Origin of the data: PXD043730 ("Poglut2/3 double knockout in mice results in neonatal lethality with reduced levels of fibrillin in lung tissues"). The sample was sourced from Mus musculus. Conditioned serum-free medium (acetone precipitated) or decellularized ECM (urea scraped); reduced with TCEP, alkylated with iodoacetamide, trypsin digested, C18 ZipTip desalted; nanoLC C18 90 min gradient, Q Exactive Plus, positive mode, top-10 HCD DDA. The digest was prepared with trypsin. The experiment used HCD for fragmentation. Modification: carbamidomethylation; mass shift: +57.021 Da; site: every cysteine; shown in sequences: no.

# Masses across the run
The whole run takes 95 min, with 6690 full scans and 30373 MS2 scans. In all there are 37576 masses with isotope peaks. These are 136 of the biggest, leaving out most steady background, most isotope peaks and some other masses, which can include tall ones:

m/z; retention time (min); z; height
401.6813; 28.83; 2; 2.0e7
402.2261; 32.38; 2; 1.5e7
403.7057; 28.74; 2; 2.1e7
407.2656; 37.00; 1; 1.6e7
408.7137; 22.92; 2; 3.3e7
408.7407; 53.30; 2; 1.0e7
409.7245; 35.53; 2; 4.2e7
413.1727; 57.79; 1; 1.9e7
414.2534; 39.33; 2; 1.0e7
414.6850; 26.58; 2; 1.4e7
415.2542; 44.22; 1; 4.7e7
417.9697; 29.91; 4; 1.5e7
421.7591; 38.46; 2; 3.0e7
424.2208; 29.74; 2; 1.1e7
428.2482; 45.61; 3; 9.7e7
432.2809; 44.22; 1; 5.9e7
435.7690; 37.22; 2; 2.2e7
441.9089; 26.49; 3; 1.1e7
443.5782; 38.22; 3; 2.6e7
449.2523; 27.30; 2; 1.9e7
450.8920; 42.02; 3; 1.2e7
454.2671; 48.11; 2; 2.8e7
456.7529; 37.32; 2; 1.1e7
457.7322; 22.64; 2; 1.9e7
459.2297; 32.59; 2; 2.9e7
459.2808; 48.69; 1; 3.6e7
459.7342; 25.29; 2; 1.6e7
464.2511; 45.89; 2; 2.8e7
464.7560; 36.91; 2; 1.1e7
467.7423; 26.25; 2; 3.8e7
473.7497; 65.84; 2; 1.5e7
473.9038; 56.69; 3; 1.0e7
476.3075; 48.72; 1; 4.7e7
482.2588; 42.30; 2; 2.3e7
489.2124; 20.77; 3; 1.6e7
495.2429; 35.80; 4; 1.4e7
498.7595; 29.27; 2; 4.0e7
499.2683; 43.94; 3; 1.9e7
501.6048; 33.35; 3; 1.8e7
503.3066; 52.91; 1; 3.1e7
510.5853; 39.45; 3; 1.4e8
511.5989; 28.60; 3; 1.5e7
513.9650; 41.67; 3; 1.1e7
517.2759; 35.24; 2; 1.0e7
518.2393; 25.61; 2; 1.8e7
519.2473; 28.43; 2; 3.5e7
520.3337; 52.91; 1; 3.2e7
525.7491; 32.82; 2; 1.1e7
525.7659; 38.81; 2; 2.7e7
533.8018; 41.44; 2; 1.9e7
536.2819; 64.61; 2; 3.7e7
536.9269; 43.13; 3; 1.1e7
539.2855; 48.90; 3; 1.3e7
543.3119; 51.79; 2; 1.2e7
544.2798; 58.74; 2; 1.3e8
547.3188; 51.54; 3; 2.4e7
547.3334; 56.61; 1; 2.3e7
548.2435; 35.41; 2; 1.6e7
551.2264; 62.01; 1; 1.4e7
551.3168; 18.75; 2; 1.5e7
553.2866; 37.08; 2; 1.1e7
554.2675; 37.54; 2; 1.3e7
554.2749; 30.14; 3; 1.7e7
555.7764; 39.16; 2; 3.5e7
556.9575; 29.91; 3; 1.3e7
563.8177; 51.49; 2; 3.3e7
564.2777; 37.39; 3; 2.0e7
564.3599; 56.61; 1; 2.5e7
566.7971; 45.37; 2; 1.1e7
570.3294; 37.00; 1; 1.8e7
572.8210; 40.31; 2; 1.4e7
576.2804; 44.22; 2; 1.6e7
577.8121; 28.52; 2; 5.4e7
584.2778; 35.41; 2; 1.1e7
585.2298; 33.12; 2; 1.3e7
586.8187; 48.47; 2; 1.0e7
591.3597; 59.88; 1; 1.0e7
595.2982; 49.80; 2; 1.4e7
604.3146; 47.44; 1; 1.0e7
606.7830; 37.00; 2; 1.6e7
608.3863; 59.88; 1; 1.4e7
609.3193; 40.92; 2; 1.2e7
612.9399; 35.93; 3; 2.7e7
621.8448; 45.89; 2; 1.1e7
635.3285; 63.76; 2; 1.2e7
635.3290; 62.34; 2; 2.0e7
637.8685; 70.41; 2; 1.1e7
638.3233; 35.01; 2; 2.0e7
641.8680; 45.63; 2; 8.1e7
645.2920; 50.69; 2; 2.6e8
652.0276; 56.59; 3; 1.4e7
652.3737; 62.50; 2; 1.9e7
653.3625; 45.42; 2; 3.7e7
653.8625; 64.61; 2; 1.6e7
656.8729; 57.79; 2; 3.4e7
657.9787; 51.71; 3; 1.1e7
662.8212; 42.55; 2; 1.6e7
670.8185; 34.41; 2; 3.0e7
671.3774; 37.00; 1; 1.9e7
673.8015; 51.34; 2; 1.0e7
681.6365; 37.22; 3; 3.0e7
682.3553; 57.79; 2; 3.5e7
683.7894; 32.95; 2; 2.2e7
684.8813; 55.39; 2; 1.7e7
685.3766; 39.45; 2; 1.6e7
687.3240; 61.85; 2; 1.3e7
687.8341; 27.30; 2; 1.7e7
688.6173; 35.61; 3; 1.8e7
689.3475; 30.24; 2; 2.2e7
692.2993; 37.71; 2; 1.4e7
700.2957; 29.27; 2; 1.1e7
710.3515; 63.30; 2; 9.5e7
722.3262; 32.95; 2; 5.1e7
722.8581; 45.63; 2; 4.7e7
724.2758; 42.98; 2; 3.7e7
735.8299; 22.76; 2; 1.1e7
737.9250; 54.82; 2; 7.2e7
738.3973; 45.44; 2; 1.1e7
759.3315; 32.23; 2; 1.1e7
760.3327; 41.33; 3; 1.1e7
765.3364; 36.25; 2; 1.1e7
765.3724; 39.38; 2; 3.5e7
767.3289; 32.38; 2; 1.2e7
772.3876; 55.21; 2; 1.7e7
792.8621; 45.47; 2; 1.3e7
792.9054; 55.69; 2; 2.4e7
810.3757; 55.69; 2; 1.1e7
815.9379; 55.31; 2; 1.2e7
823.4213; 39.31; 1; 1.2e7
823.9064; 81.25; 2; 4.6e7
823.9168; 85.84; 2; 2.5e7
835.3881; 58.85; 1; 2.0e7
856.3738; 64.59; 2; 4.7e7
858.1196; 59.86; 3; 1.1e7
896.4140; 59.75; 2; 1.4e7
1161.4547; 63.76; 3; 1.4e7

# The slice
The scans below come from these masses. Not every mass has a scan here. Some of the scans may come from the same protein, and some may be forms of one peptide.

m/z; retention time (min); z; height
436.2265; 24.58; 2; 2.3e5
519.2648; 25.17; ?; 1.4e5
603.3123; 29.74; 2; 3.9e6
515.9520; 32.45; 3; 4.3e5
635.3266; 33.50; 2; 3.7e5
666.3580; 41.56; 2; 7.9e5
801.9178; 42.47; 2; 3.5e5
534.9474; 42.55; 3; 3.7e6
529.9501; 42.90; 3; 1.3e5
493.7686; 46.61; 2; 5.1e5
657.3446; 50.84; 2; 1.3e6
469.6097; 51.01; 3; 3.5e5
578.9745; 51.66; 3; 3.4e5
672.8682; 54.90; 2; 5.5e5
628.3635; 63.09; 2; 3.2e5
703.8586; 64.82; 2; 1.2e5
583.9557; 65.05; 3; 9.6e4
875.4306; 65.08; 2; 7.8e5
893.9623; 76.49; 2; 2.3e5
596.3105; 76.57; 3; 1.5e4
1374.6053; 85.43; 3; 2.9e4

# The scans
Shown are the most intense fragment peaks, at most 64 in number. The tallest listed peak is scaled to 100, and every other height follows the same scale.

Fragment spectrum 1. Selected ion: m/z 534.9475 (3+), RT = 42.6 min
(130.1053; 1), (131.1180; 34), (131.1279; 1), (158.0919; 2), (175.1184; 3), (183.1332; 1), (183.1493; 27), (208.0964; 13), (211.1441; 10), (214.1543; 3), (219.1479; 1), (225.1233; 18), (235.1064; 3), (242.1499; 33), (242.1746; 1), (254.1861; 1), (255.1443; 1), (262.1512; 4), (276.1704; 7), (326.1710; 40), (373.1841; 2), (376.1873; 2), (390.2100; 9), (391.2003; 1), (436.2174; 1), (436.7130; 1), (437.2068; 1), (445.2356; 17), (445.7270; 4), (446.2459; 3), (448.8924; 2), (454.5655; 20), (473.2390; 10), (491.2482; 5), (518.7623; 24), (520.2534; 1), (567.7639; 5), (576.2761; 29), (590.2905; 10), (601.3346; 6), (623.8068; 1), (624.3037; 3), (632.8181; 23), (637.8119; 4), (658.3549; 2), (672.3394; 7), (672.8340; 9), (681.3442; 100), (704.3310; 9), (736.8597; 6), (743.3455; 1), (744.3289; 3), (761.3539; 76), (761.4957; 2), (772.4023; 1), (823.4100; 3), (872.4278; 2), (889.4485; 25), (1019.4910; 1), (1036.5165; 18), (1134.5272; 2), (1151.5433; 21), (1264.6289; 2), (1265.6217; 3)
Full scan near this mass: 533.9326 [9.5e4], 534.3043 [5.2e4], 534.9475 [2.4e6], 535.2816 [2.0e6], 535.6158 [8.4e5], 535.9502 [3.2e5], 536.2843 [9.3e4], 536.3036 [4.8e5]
Likeliest peptide: LQPLDFKGNAEQSR - very strong, 99%
Annotated peaks:
y1-17	158.0919
y1	175.1184
PL-28 internal	183.1493
PL internal	211.1441
a2	214.1543
b2-17	225.1233
b2	242.1499
y2	262.1512
FK internal	276.1704
PLD internal	326.1710
y3-17	373.1841
LDF internal	376.1873
y3	390.2100
DFK internal	391.2003
y8-17^2+	436.7130
y12^3+	454.5655
PLDF internal	473.2390
y9^2+	518.7623
y10-17^2+	567.7639
y10^2+	576.2761
y5	590.2905
PLDFK internal	601.3346
y11-18^2+	623.8068
y11-17^2+	624.3037
y11^2+	632.8181
PLDFKG internal	658.3549
y12-18^2+	672.3394
y12-17^2+	672.8340
y12^2+	681.3442
y6	704.3310
y13-17^2+	736.8597
y7-18	743.3455
y7-17	744.3289
y7	761.3539
y8-17	872.4278
y8	889.4485
y9-17	1019.4910
y9	1036.5165
y10-17	1134.5272
y10	1151.5433
y11	1264.6289
y11 iso1	1265.6217

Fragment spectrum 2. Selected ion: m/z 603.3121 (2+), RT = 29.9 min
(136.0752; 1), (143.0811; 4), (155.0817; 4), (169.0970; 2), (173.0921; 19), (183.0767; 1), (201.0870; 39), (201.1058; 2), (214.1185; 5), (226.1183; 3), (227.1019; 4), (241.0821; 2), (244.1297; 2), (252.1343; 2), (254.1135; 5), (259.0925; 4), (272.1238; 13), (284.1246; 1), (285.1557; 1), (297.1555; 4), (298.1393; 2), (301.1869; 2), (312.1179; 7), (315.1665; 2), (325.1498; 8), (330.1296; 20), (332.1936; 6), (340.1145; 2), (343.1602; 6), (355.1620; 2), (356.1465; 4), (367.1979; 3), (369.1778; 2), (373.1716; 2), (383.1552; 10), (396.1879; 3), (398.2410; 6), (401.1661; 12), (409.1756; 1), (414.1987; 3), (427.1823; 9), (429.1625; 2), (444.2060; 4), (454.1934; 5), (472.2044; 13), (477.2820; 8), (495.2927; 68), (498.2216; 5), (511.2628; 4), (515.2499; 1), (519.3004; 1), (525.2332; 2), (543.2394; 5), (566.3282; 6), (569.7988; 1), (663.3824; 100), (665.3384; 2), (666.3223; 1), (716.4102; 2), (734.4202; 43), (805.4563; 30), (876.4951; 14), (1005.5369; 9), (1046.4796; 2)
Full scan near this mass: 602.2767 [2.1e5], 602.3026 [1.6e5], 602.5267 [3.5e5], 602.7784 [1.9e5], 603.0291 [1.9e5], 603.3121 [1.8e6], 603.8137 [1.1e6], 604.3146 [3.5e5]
Likeliest peptide: AEEAAAPAPPGPK - very strong, 99%
Annotated peaks:
AA internal	143.0811
PG internal	155.0817
AP internal	169.0970
a2	173.0921
b2-18	183.0767
b2	201.0870
AAA internal	214.1185
EE-18 internal	241.0821
PPG internal	252.1343
EAA-18 internal	254.1135
EE internal	259.0925
EAA internal	272.1238
y3	301.1869
b3-18	312.1179
b3	330.1296
y7^2+	332.1936
EAAA internal	343.1602
a4	373.1716
b4-18	383.1552
y4	398.2410
b4	401.1661
a5	444.2060
b5-18	454.1934
b5	472.2044
y5	495.2927
a6	515.2499
b6-18	525.2332
b6	543.2394
y6	566.3282
y7	663.3824
y8	734.4202
y9	805.4563
y10	876.4951
y11	1005.5369

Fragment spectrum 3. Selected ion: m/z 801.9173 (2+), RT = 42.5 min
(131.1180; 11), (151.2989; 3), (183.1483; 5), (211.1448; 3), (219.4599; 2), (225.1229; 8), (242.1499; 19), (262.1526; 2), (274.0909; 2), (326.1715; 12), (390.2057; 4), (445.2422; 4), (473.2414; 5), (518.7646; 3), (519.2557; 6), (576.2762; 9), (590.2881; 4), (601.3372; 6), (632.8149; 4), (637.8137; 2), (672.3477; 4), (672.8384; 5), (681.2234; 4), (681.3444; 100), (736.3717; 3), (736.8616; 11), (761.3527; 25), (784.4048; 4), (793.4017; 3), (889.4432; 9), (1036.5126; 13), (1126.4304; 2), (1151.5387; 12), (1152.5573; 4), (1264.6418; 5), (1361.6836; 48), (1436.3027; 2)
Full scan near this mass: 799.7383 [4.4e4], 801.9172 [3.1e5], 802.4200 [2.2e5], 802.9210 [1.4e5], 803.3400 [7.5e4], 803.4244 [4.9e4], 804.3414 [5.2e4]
Same neutral mass as scan 1, in a different charge state and at about the same time. Recurring here: that scan's y8, y9, y9^2+, y10, y10^2+, y11, y11^2+ and y12^2+.
Likeliest peptide: LQPLDFKGNAEQSR - very strong, 99%
Annotated peaks:
PL-28 internal	183.1483
PL internal	211.1448
b2-17	225.1229
b2	242.1499
y2	262.1526
PLD internal	326.1715
y3	390.2057
PLDF internal	473.2414
y9^2+	518.7646
y4	519.2557
y10^2+	576.2762
y5	590.2881
PLDFK internal	601.3372
y11^2+	632.8149
y12-18^2+	672.3477
y12-17^2+	672.8384
y12^2+	681.3444
y13-18^2+	736.3717
y13-17^2+	736.8616
y7	761.3527
parent-17^2+	793.4017
y8	889.4432
y9	1036.5126
y10	1151.5387
y11	1264.6418
y12	1361.6836

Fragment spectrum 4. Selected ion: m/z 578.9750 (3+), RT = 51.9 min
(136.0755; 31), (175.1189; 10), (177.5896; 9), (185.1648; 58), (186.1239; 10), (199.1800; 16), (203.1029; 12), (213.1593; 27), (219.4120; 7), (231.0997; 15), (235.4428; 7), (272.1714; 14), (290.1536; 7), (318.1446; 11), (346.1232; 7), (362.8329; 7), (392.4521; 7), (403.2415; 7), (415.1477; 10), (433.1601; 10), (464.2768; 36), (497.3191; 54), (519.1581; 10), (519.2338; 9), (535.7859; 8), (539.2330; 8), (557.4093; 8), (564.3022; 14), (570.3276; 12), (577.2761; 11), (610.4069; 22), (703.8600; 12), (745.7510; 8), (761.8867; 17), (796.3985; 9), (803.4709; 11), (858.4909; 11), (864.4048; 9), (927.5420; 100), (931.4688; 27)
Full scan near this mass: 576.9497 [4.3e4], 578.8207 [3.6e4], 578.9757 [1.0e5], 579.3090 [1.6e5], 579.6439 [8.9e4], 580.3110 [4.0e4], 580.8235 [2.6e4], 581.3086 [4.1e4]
Likeliest peptide: VITEDSYPGYIPKPR - strong, 90%
Annotated peaks:
immonium Y	136.0755
y1	175.1189
a2	185.1648
TE-28 internal	203.1029
b2	213.1593
TE internal	231.0997
y2	272.1714
YPG internal	318.1446
TED internal	346.1232
TEDS internal	433.1601
y8^2+	464.2768
y4	497.3191
y5	610.4069
y13^2+	761.8867
y8	927.5420

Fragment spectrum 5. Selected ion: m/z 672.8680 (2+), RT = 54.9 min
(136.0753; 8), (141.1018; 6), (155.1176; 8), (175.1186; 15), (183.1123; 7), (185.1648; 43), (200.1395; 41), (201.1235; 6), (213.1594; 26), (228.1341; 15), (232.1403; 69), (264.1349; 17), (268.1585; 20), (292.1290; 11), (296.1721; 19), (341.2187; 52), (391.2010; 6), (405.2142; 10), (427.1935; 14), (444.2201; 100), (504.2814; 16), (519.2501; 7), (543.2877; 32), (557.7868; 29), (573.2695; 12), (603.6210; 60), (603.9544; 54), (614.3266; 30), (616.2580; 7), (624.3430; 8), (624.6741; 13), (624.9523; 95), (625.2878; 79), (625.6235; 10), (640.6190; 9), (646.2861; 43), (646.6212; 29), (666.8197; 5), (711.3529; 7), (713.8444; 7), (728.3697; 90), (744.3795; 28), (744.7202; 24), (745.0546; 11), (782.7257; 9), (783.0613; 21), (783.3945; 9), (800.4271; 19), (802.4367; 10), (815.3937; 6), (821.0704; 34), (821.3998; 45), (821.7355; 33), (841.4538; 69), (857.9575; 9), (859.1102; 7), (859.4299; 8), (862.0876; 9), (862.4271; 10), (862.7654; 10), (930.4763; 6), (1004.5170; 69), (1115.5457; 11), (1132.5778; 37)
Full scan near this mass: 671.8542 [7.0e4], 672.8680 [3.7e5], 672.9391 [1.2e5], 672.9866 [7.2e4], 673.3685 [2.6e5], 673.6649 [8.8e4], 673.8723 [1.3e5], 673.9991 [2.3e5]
Likeliest peptide: LVQYLNAVPDGR - very strong, 99%
Annotated peaks:
immonium Y	136.0753
y1	175.1186
a2	185.1648
VQ-28 internal	200.1395
b2	213.1594
VQ internal	228.1341
y2	232.1403
QY-28 internal	264.1349
QY internal	292.1290
b3	341.2187
QYL internal	405.2142
y4-17	427.1935
y4	444.2201
b4	504.2814
y5	543.2877
y10-18^2+	557.7868
y6	614.3266
y7	728.3697
y8	841.4538
y9	1004.5170
y10-17	1115.5457
y10	1132.5778

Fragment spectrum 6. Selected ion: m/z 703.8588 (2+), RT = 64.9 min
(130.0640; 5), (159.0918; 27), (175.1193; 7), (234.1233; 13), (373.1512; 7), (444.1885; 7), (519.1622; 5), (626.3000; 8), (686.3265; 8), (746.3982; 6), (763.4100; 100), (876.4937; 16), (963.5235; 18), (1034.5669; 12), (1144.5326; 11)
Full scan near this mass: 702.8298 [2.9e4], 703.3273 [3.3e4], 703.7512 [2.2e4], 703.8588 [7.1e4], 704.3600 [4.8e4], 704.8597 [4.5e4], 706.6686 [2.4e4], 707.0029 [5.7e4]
Likeliest peptide: GQDAGTIKDMITR at M+1 - moderate, 80%; else something unlisted - very weak, 20%
Annotated peaks:
y1	175.1193
y6-17	746.3982
y6	763.4100
y7	876.4937
y9	1034.5669

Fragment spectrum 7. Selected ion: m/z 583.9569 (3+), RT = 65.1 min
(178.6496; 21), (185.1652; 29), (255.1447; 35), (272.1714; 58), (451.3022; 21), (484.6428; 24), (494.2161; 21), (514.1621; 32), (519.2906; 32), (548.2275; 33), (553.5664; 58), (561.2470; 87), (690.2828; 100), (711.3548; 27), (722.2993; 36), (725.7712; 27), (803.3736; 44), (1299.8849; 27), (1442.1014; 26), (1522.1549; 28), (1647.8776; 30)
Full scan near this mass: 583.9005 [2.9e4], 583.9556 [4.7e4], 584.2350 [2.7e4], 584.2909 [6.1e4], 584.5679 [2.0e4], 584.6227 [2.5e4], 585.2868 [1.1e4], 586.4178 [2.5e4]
Likeliest peptide: VLGVESGSAFLECEPR - strong, 90%
Annotated peaks:
a2	185.1652
y2-17	255.1447
y2	272.1714
y4	561.2470
y5	690.2828
b8-18	711.3548
y6	803.3736

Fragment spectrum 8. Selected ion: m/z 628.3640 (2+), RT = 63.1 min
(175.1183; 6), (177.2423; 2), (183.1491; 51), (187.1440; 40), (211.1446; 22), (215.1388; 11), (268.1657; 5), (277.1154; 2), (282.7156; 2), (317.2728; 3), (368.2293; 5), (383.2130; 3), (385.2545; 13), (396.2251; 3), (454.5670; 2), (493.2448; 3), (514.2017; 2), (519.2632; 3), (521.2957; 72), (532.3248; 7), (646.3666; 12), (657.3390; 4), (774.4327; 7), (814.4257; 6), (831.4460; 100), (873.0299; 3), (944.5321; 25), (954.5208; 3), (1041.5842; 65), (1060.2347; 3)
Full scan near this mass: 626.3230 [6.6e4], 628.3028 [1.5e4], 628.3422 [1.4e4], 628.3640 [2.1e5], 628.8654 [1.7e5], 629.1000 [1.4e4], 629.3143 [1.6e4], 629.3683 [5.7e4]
Likeliest peptide: TLPIGQNFPIR - very strong, 99%
Annotated peaks:
y1	175.1183
LP-28 internal	183.1491
a2	187.1440
LP internal	211.1446
b2	215.1388
PIG internal	268.1657
y3-17	368.2293
y3	385.2545
PIGQ internal	396.2251
y9^2+	521.2957
y4	532.3248
y5	646.3666
PIGQNF internal	657.3390
y6	774.4327
y7-17	814.4257
y7	831.4460
y8	944.5321
y9	1041.5842

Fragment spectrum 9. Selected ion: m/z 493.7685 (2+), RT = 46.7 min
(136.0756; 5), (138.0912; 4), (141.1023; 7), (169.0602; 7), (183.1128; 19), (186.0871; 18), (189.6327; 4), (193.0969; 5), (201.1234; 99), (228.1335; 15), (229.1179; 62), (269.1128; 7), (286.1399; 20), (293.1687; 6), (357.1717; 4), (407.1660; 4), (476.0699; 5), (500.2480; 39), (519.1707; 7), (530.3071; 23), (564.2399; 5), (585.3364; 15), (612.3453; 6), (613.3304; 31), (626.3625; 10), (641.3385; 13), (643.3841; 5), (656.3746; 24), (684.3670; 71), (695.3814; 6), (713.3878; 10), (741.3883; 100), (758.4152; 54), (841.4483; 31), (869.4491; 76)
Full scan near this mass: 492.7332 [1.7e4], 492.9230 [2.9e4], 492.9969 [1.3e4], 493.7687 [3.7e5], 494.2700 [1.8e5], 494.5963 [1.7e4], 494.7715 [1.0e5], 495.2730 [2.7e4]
Likeliest peptide: DLDRIAGQV - very strong, 99%
Annotated peaks:
GQ internal	186.0871
a2	201.1234
y2-18	228.1335
b2	229.1179
y3-17	286.1399
b4	500.2480
a5	585.3364
b5	613.3304
y6-17	626.3625
y6	643.3841
a6	656.3746
b6	684.3670
b7	741.3883
y7	758.4152
a8	841.4483
b8	869.4491

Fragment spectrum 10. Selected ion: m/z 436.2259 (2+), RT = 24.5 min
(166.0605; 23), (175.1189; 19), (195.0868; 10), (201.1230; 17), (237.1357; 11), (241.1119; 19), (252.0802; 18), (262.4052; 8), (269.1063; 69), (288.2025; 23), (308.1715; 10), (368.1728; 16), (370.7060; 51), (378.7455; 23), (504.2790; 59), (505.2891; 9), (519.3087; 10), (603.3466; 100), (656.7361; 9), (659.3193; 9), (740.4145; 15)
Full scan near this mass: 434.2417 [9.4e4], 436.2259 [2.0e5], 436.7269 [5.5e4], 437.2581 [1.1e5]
Likeliest peptide: MHVSELR - very strong, 99%
Annotated peaks:
y1	175.1189
HV internal	237.1357
a2	241.1119
b2	269.1063
y2	288.2025
b3	368.1728
y6^2+	370.7060
y4	504.2790
y5	603.3466

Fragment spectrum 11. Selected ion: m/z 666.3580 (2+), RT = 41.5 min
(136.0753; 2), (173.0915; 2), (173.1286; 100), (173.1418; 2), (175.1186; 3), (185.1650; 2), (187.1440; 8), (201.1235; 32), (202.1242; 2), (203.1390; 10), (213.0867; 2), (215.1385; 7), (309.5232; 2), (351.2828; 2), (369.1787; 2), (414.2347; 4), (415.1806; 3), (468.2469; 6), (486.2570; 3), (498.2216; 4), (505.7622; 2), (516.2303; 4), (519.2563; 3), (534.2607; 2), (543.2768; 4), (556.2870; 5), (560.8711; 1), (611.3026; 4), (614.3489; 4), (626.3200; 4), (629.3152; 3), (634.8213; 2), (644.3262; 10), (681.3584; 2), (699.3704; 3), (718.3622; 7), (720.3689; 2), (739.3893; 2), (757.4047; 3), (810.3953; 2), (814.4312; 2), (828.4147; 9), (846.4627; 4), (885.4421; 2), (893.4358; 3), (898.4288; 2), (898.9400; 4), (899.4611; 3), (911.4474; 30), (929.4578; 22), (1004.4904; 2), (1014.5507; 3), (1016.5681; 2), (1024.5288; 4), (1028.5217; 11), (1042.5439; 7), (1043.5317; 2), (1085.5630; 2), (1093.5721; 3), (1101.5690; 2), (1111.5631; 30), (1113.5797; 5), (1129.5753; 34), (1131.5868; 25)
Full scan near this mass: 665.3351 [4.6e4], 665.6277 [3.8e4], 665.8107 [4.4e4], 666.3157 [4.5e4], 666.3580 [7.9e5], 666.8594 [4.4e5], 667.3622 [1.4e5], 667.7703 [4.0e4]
Likeliest peptide: no reliable match

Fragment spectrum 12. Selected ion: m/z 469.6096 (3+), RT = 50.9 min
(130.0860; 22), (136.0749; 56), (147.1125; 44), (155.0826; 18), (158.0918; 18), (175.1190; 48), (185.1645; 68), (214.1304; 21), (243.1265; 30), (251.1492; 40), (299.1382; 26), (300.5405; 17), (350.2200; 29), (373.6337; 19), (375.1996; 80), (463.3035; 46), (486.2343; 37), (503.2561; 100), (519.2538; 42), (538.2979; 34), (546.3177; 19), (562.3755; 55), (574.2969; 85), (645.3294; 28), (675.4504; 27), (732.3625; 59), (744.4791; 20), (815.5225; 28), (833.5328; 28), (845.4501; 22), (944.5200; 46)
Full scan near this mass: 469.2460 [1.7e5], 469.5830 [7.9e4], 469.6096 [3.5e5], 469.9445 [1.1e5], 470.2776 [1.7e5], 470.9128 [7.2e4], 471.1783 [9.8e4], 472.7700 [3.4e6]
Likeliest peptide: LVLHVLSAAQAER - very strong, 99%
Annotated peaks:
y1-17	158.0918
y1	175.1190
a2	185.1645
y4-18^2+	243.1265
LH internal	251.1492
VLH internal	350.2200
y3	375.1996
b4	463.3035
y4-17	486.2343
y4	503.2561
b5	562.3755
y5	574.2969
y6	645.3294
b6	675.4504
y7	732.3625
b7-18	744.4791
b8-18	815.5225
b8	833.5328
y8	845.4501
y9	944.5200

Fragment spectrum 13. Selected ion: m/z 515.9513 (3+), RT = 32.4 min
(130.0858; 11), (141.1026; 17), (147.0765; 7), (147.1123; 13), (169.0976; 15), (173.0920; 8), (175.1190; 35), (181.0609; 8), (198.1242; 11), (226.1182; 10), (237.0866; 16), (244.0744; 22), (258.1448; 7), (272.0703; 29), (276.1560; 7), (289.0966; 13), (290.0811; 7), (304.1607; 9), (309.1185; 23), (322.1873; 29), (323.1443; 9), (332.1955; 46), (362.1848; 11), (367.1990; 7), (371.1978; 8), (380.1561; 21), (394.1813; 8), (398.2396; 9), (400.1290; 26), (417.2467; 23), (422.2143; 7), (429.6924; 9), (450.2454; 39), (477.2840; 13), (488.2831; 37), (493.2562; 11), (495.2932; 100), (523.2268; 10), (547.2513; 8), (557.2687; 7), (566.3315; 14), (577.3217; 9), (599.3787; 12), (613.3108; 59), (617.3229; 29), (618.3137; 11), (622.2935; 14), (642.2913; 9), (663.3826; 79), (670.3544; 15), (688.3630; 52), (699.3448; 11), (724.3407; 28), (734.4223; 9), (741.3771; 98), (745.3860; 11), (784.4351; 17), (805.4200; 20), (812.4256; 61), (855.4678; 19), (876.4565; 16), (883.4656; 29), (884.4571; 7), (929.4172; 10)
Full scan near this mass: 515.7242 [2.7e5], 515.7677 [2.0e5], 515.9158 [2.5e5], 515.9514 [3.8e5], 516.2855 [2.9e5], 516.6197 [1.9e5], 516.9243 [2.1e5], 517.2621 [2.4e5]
Against scan 2, this peptide measures about 340.22 Da heavier. The peaks in common include that scan's y4, y5, y6, y7, y7^2+ and y8. Moved by the same mass: scan 2's b3 to 670.3544 (b6 here), b5 to 812.4256 (b8 here), b6 to 883.4656 (b9 here).
Likeliest peptide: LARAEEAAAPAPPGPK - very strong, 99%
Annotated peaks:
y1-17	130.0858
y1	147.1123
b4-17^2+	198.1242
y7^2+	332.1955
b7^2+	371.1978
y4	398.2396
y5	495.2932
y6	566.3315
y7	663.3826
b6	670.3544
y8	734.4223
a8	784.4351
b8	812.4256
a9	855.4678
b9	883.4656

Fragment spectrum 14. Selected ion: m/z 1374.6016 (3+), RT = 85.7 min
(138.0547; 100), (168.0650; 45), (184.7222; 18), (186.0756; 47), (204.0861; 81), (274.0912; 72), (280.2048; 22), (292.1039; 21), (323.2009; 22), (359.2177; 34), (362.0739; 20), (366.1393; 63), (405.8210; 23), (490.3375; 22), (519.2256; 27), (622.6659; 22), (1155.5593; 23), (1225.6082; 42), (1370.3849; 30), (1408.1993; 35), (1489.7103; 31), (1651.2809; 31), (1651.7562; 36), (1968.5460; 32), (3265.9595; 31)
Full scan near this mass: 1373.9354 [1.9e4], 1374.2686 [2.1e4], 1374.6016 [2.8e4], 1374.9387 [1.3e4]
Likeliest peptide: not identified

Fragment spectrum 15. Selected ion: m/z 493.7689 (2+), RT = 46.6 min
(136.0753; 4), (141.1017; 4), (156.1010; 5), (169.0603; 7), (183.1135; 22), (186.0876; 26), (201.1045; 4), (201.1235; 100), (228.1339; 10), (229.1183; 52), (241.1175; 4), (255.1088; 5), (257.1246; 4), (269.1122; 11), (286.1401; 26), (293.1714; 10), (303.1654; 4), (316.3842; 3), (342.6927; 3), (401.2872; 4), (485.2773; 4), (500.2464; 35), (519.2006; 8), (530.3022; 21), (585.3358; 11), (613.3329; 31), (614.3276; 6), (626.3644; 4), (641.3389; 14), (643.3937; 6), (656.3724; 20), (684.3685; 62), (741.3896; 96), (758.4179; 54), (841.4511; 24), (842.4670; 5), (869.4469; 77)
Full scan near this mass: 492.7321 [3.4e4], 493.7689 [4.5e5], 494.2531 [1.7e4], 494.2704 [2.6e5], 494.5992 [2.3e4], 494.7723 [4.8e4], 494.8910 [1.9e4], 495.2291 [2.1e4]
Same precursor as scan 9 and at about the same time. The peaks in common include that scan's b2, b4, b5, b6, b7, b8, y6 and y7.
Likeliest peptide: DLDRIAGQV - very strong, 99%
Annotated peaks:
GQ internal	186.0876
a2	201.1235
y2-18	228.1339
b2	229.1183
AGQ internal	257.1246
y3-17	286.1401
y3	303.1654
b6^2+	342.6927
b4	500.2464
a5	585.3358
b5	613.3329
y6-17	626.3644
y6	643.3937
a6	656.3724
b6	684.3685
b7	741.3896
y7	758.4179
a8	841.4511
b8	869.4469

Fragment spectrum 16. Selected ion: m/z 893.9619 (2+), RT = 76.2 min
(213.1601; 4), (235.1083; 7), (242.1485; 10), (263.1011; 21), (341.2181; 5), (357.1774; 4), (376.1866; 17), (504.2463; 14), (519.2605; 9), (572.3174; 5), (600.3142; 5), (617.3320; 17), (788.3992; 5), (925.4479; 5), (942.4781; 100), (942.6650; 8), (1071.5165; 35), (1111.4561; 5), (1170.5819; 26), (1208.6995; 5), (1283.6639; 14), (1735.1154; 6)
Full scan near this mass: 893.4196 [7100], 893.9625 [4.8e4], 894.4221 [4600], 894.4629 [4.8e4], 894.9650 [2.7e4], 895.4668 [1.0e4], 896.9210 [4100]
Likeliest peptide: DFLQLVEPGGGGGANSLR - strong, 90%
Annotated peaks:
LV internal	213.1601
a2	235.1083
LQ internal	242.1485
b2	263.1011
QLV internal	341.2181
b3	376.1866
b4	504.2463
b5-17	600.3142
b5	617.3320
y9	788.3992
y11-17	925.4479
b8	942.4781
y12	1071.5165
b12	1170.5819
y14	1283.6639

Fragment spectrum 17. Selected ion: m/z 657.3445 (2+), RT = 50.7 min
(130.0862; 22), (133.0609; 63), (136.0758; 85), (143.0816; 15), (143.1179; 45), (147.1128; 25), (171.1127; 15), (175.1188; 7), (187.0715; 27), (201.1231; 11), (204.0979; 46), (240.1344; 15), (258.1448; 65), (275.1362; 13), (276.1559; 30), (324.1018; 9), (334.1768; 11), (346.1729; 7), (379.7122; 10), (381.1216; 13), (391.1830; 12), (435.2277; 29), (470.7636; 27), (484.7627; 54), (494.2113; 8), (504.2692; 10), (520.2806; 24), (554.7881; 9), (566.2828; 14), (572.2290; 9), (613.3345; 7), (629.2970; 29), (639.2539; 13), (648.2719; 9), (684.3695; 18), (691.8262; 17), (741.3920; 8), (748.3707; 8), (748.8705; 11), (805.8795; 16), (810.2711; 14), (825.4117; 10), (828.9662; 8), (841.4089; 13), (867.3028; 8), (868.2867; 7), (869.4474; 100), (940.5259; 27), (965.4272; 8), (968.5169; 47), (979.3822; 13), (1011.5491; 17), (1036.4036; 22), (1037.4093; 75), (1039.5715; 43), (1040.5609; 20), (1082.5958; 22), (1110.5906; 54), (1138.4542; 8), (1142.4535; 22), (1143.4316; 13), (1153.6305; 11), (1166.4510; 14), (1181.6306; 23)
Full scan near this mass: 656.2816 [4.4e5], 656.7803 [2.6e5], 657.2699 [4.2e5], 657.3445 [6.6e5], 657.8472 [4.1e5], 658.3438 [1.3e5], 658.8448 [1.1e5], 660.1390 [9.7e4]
Compared with scan 15, this peptide measures about 327.15 Da heavier. Recurring here: that scan's b5, b6, b7 and b8.
Likeliest peptide: DLDRIAGQVAAAN - very strong, 99%
Annotated peaks:
y1	133.0609
y2-17	187.0715
a2	201.1231
y2	204.0979
y3	275.1362
b6-17^2+	334.1768
y4	346.1729
b8^2+	435.2277
b9^2+	484.7627
b10^2+	520.2806
b5	613.3345
b6	684.3695
b7	741.3920
b8	869.4474
a9	940.5259
b9	968.5169
a11	1082.5958
b11	1110.5906
a12	1153.6305
b12	1181.6306

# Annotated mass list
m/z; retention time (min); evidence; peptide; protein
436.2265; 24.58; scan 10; MHVSELR; Sema3b
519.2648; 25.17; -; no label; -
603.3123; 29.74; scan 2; AEEAAAPAPPGPK; Sema3b
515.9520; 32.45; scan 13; LARAEEAAAPAPPGPK; Sema3b
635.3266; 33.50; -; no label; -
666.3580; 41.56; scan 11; no label; -
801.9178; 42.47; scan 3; LQPLDFKGNAEQSR; SERPINC1 of Bos taurus, a contaminant
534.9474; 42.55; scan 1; LQPLDFKGNAEQSR; SERPINC1 of Bos taurus, a contaminant
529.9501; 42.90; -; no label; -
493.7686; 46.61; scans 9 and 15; DLDRIAGQV; Rps19
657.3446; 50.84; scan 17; DLDRIAGQVAAAN; Rps19
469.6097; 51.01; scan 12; LVLHVLSAAQAER; Sema3b
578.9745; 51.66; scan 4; VITEDSYPGYIPKPR; Cemip
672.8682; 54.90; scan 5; LVQYLNAVPDGR; Cemip
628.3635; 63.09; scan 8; TLPIGQNFPIR; Cemip
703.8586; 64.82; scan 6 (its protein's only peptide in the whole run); GQDAGTIKDMITR at M+1 (uncertain); Angptl1, if the peptide is right (rests on one peptide)
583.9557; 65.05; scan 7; VLGVESGSAFLECEPR; Sema3b
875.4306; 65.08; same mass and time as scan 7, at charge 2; VLGVESGSAFLECEPR; Sema3b
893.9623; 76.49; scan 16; DFLQLVEPGGGGGANSLR; Sema3b
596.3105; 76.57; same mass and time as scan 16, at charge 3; DFLQLVEPGGGGGANSLR; Sema3b
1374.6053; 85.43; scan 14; no label; -

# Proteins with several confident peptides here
- Scans 2, 7, 10, 12, 13 and 16: 6 peptides of Semaphorin-3B (Sema3b, Q62177). These scans cover residues 579-594, 657-685, 690-707 and 731-737 of its 748 residues.
- Scans 4, 5 and 8: 3 peptides of Cell migration-inducing and hyaluronan-binding protein (Cemip, Q8BI06). These scans cover residues 219-230, 650-664 and 866-876 of its 1361 residues.
- Scans 9, 15 and 17: 2 peptides of Small ribosomal subunit protein eS19 (Rps19, Q9CZX8). These scans cover residues 130-142 of its 145 residues.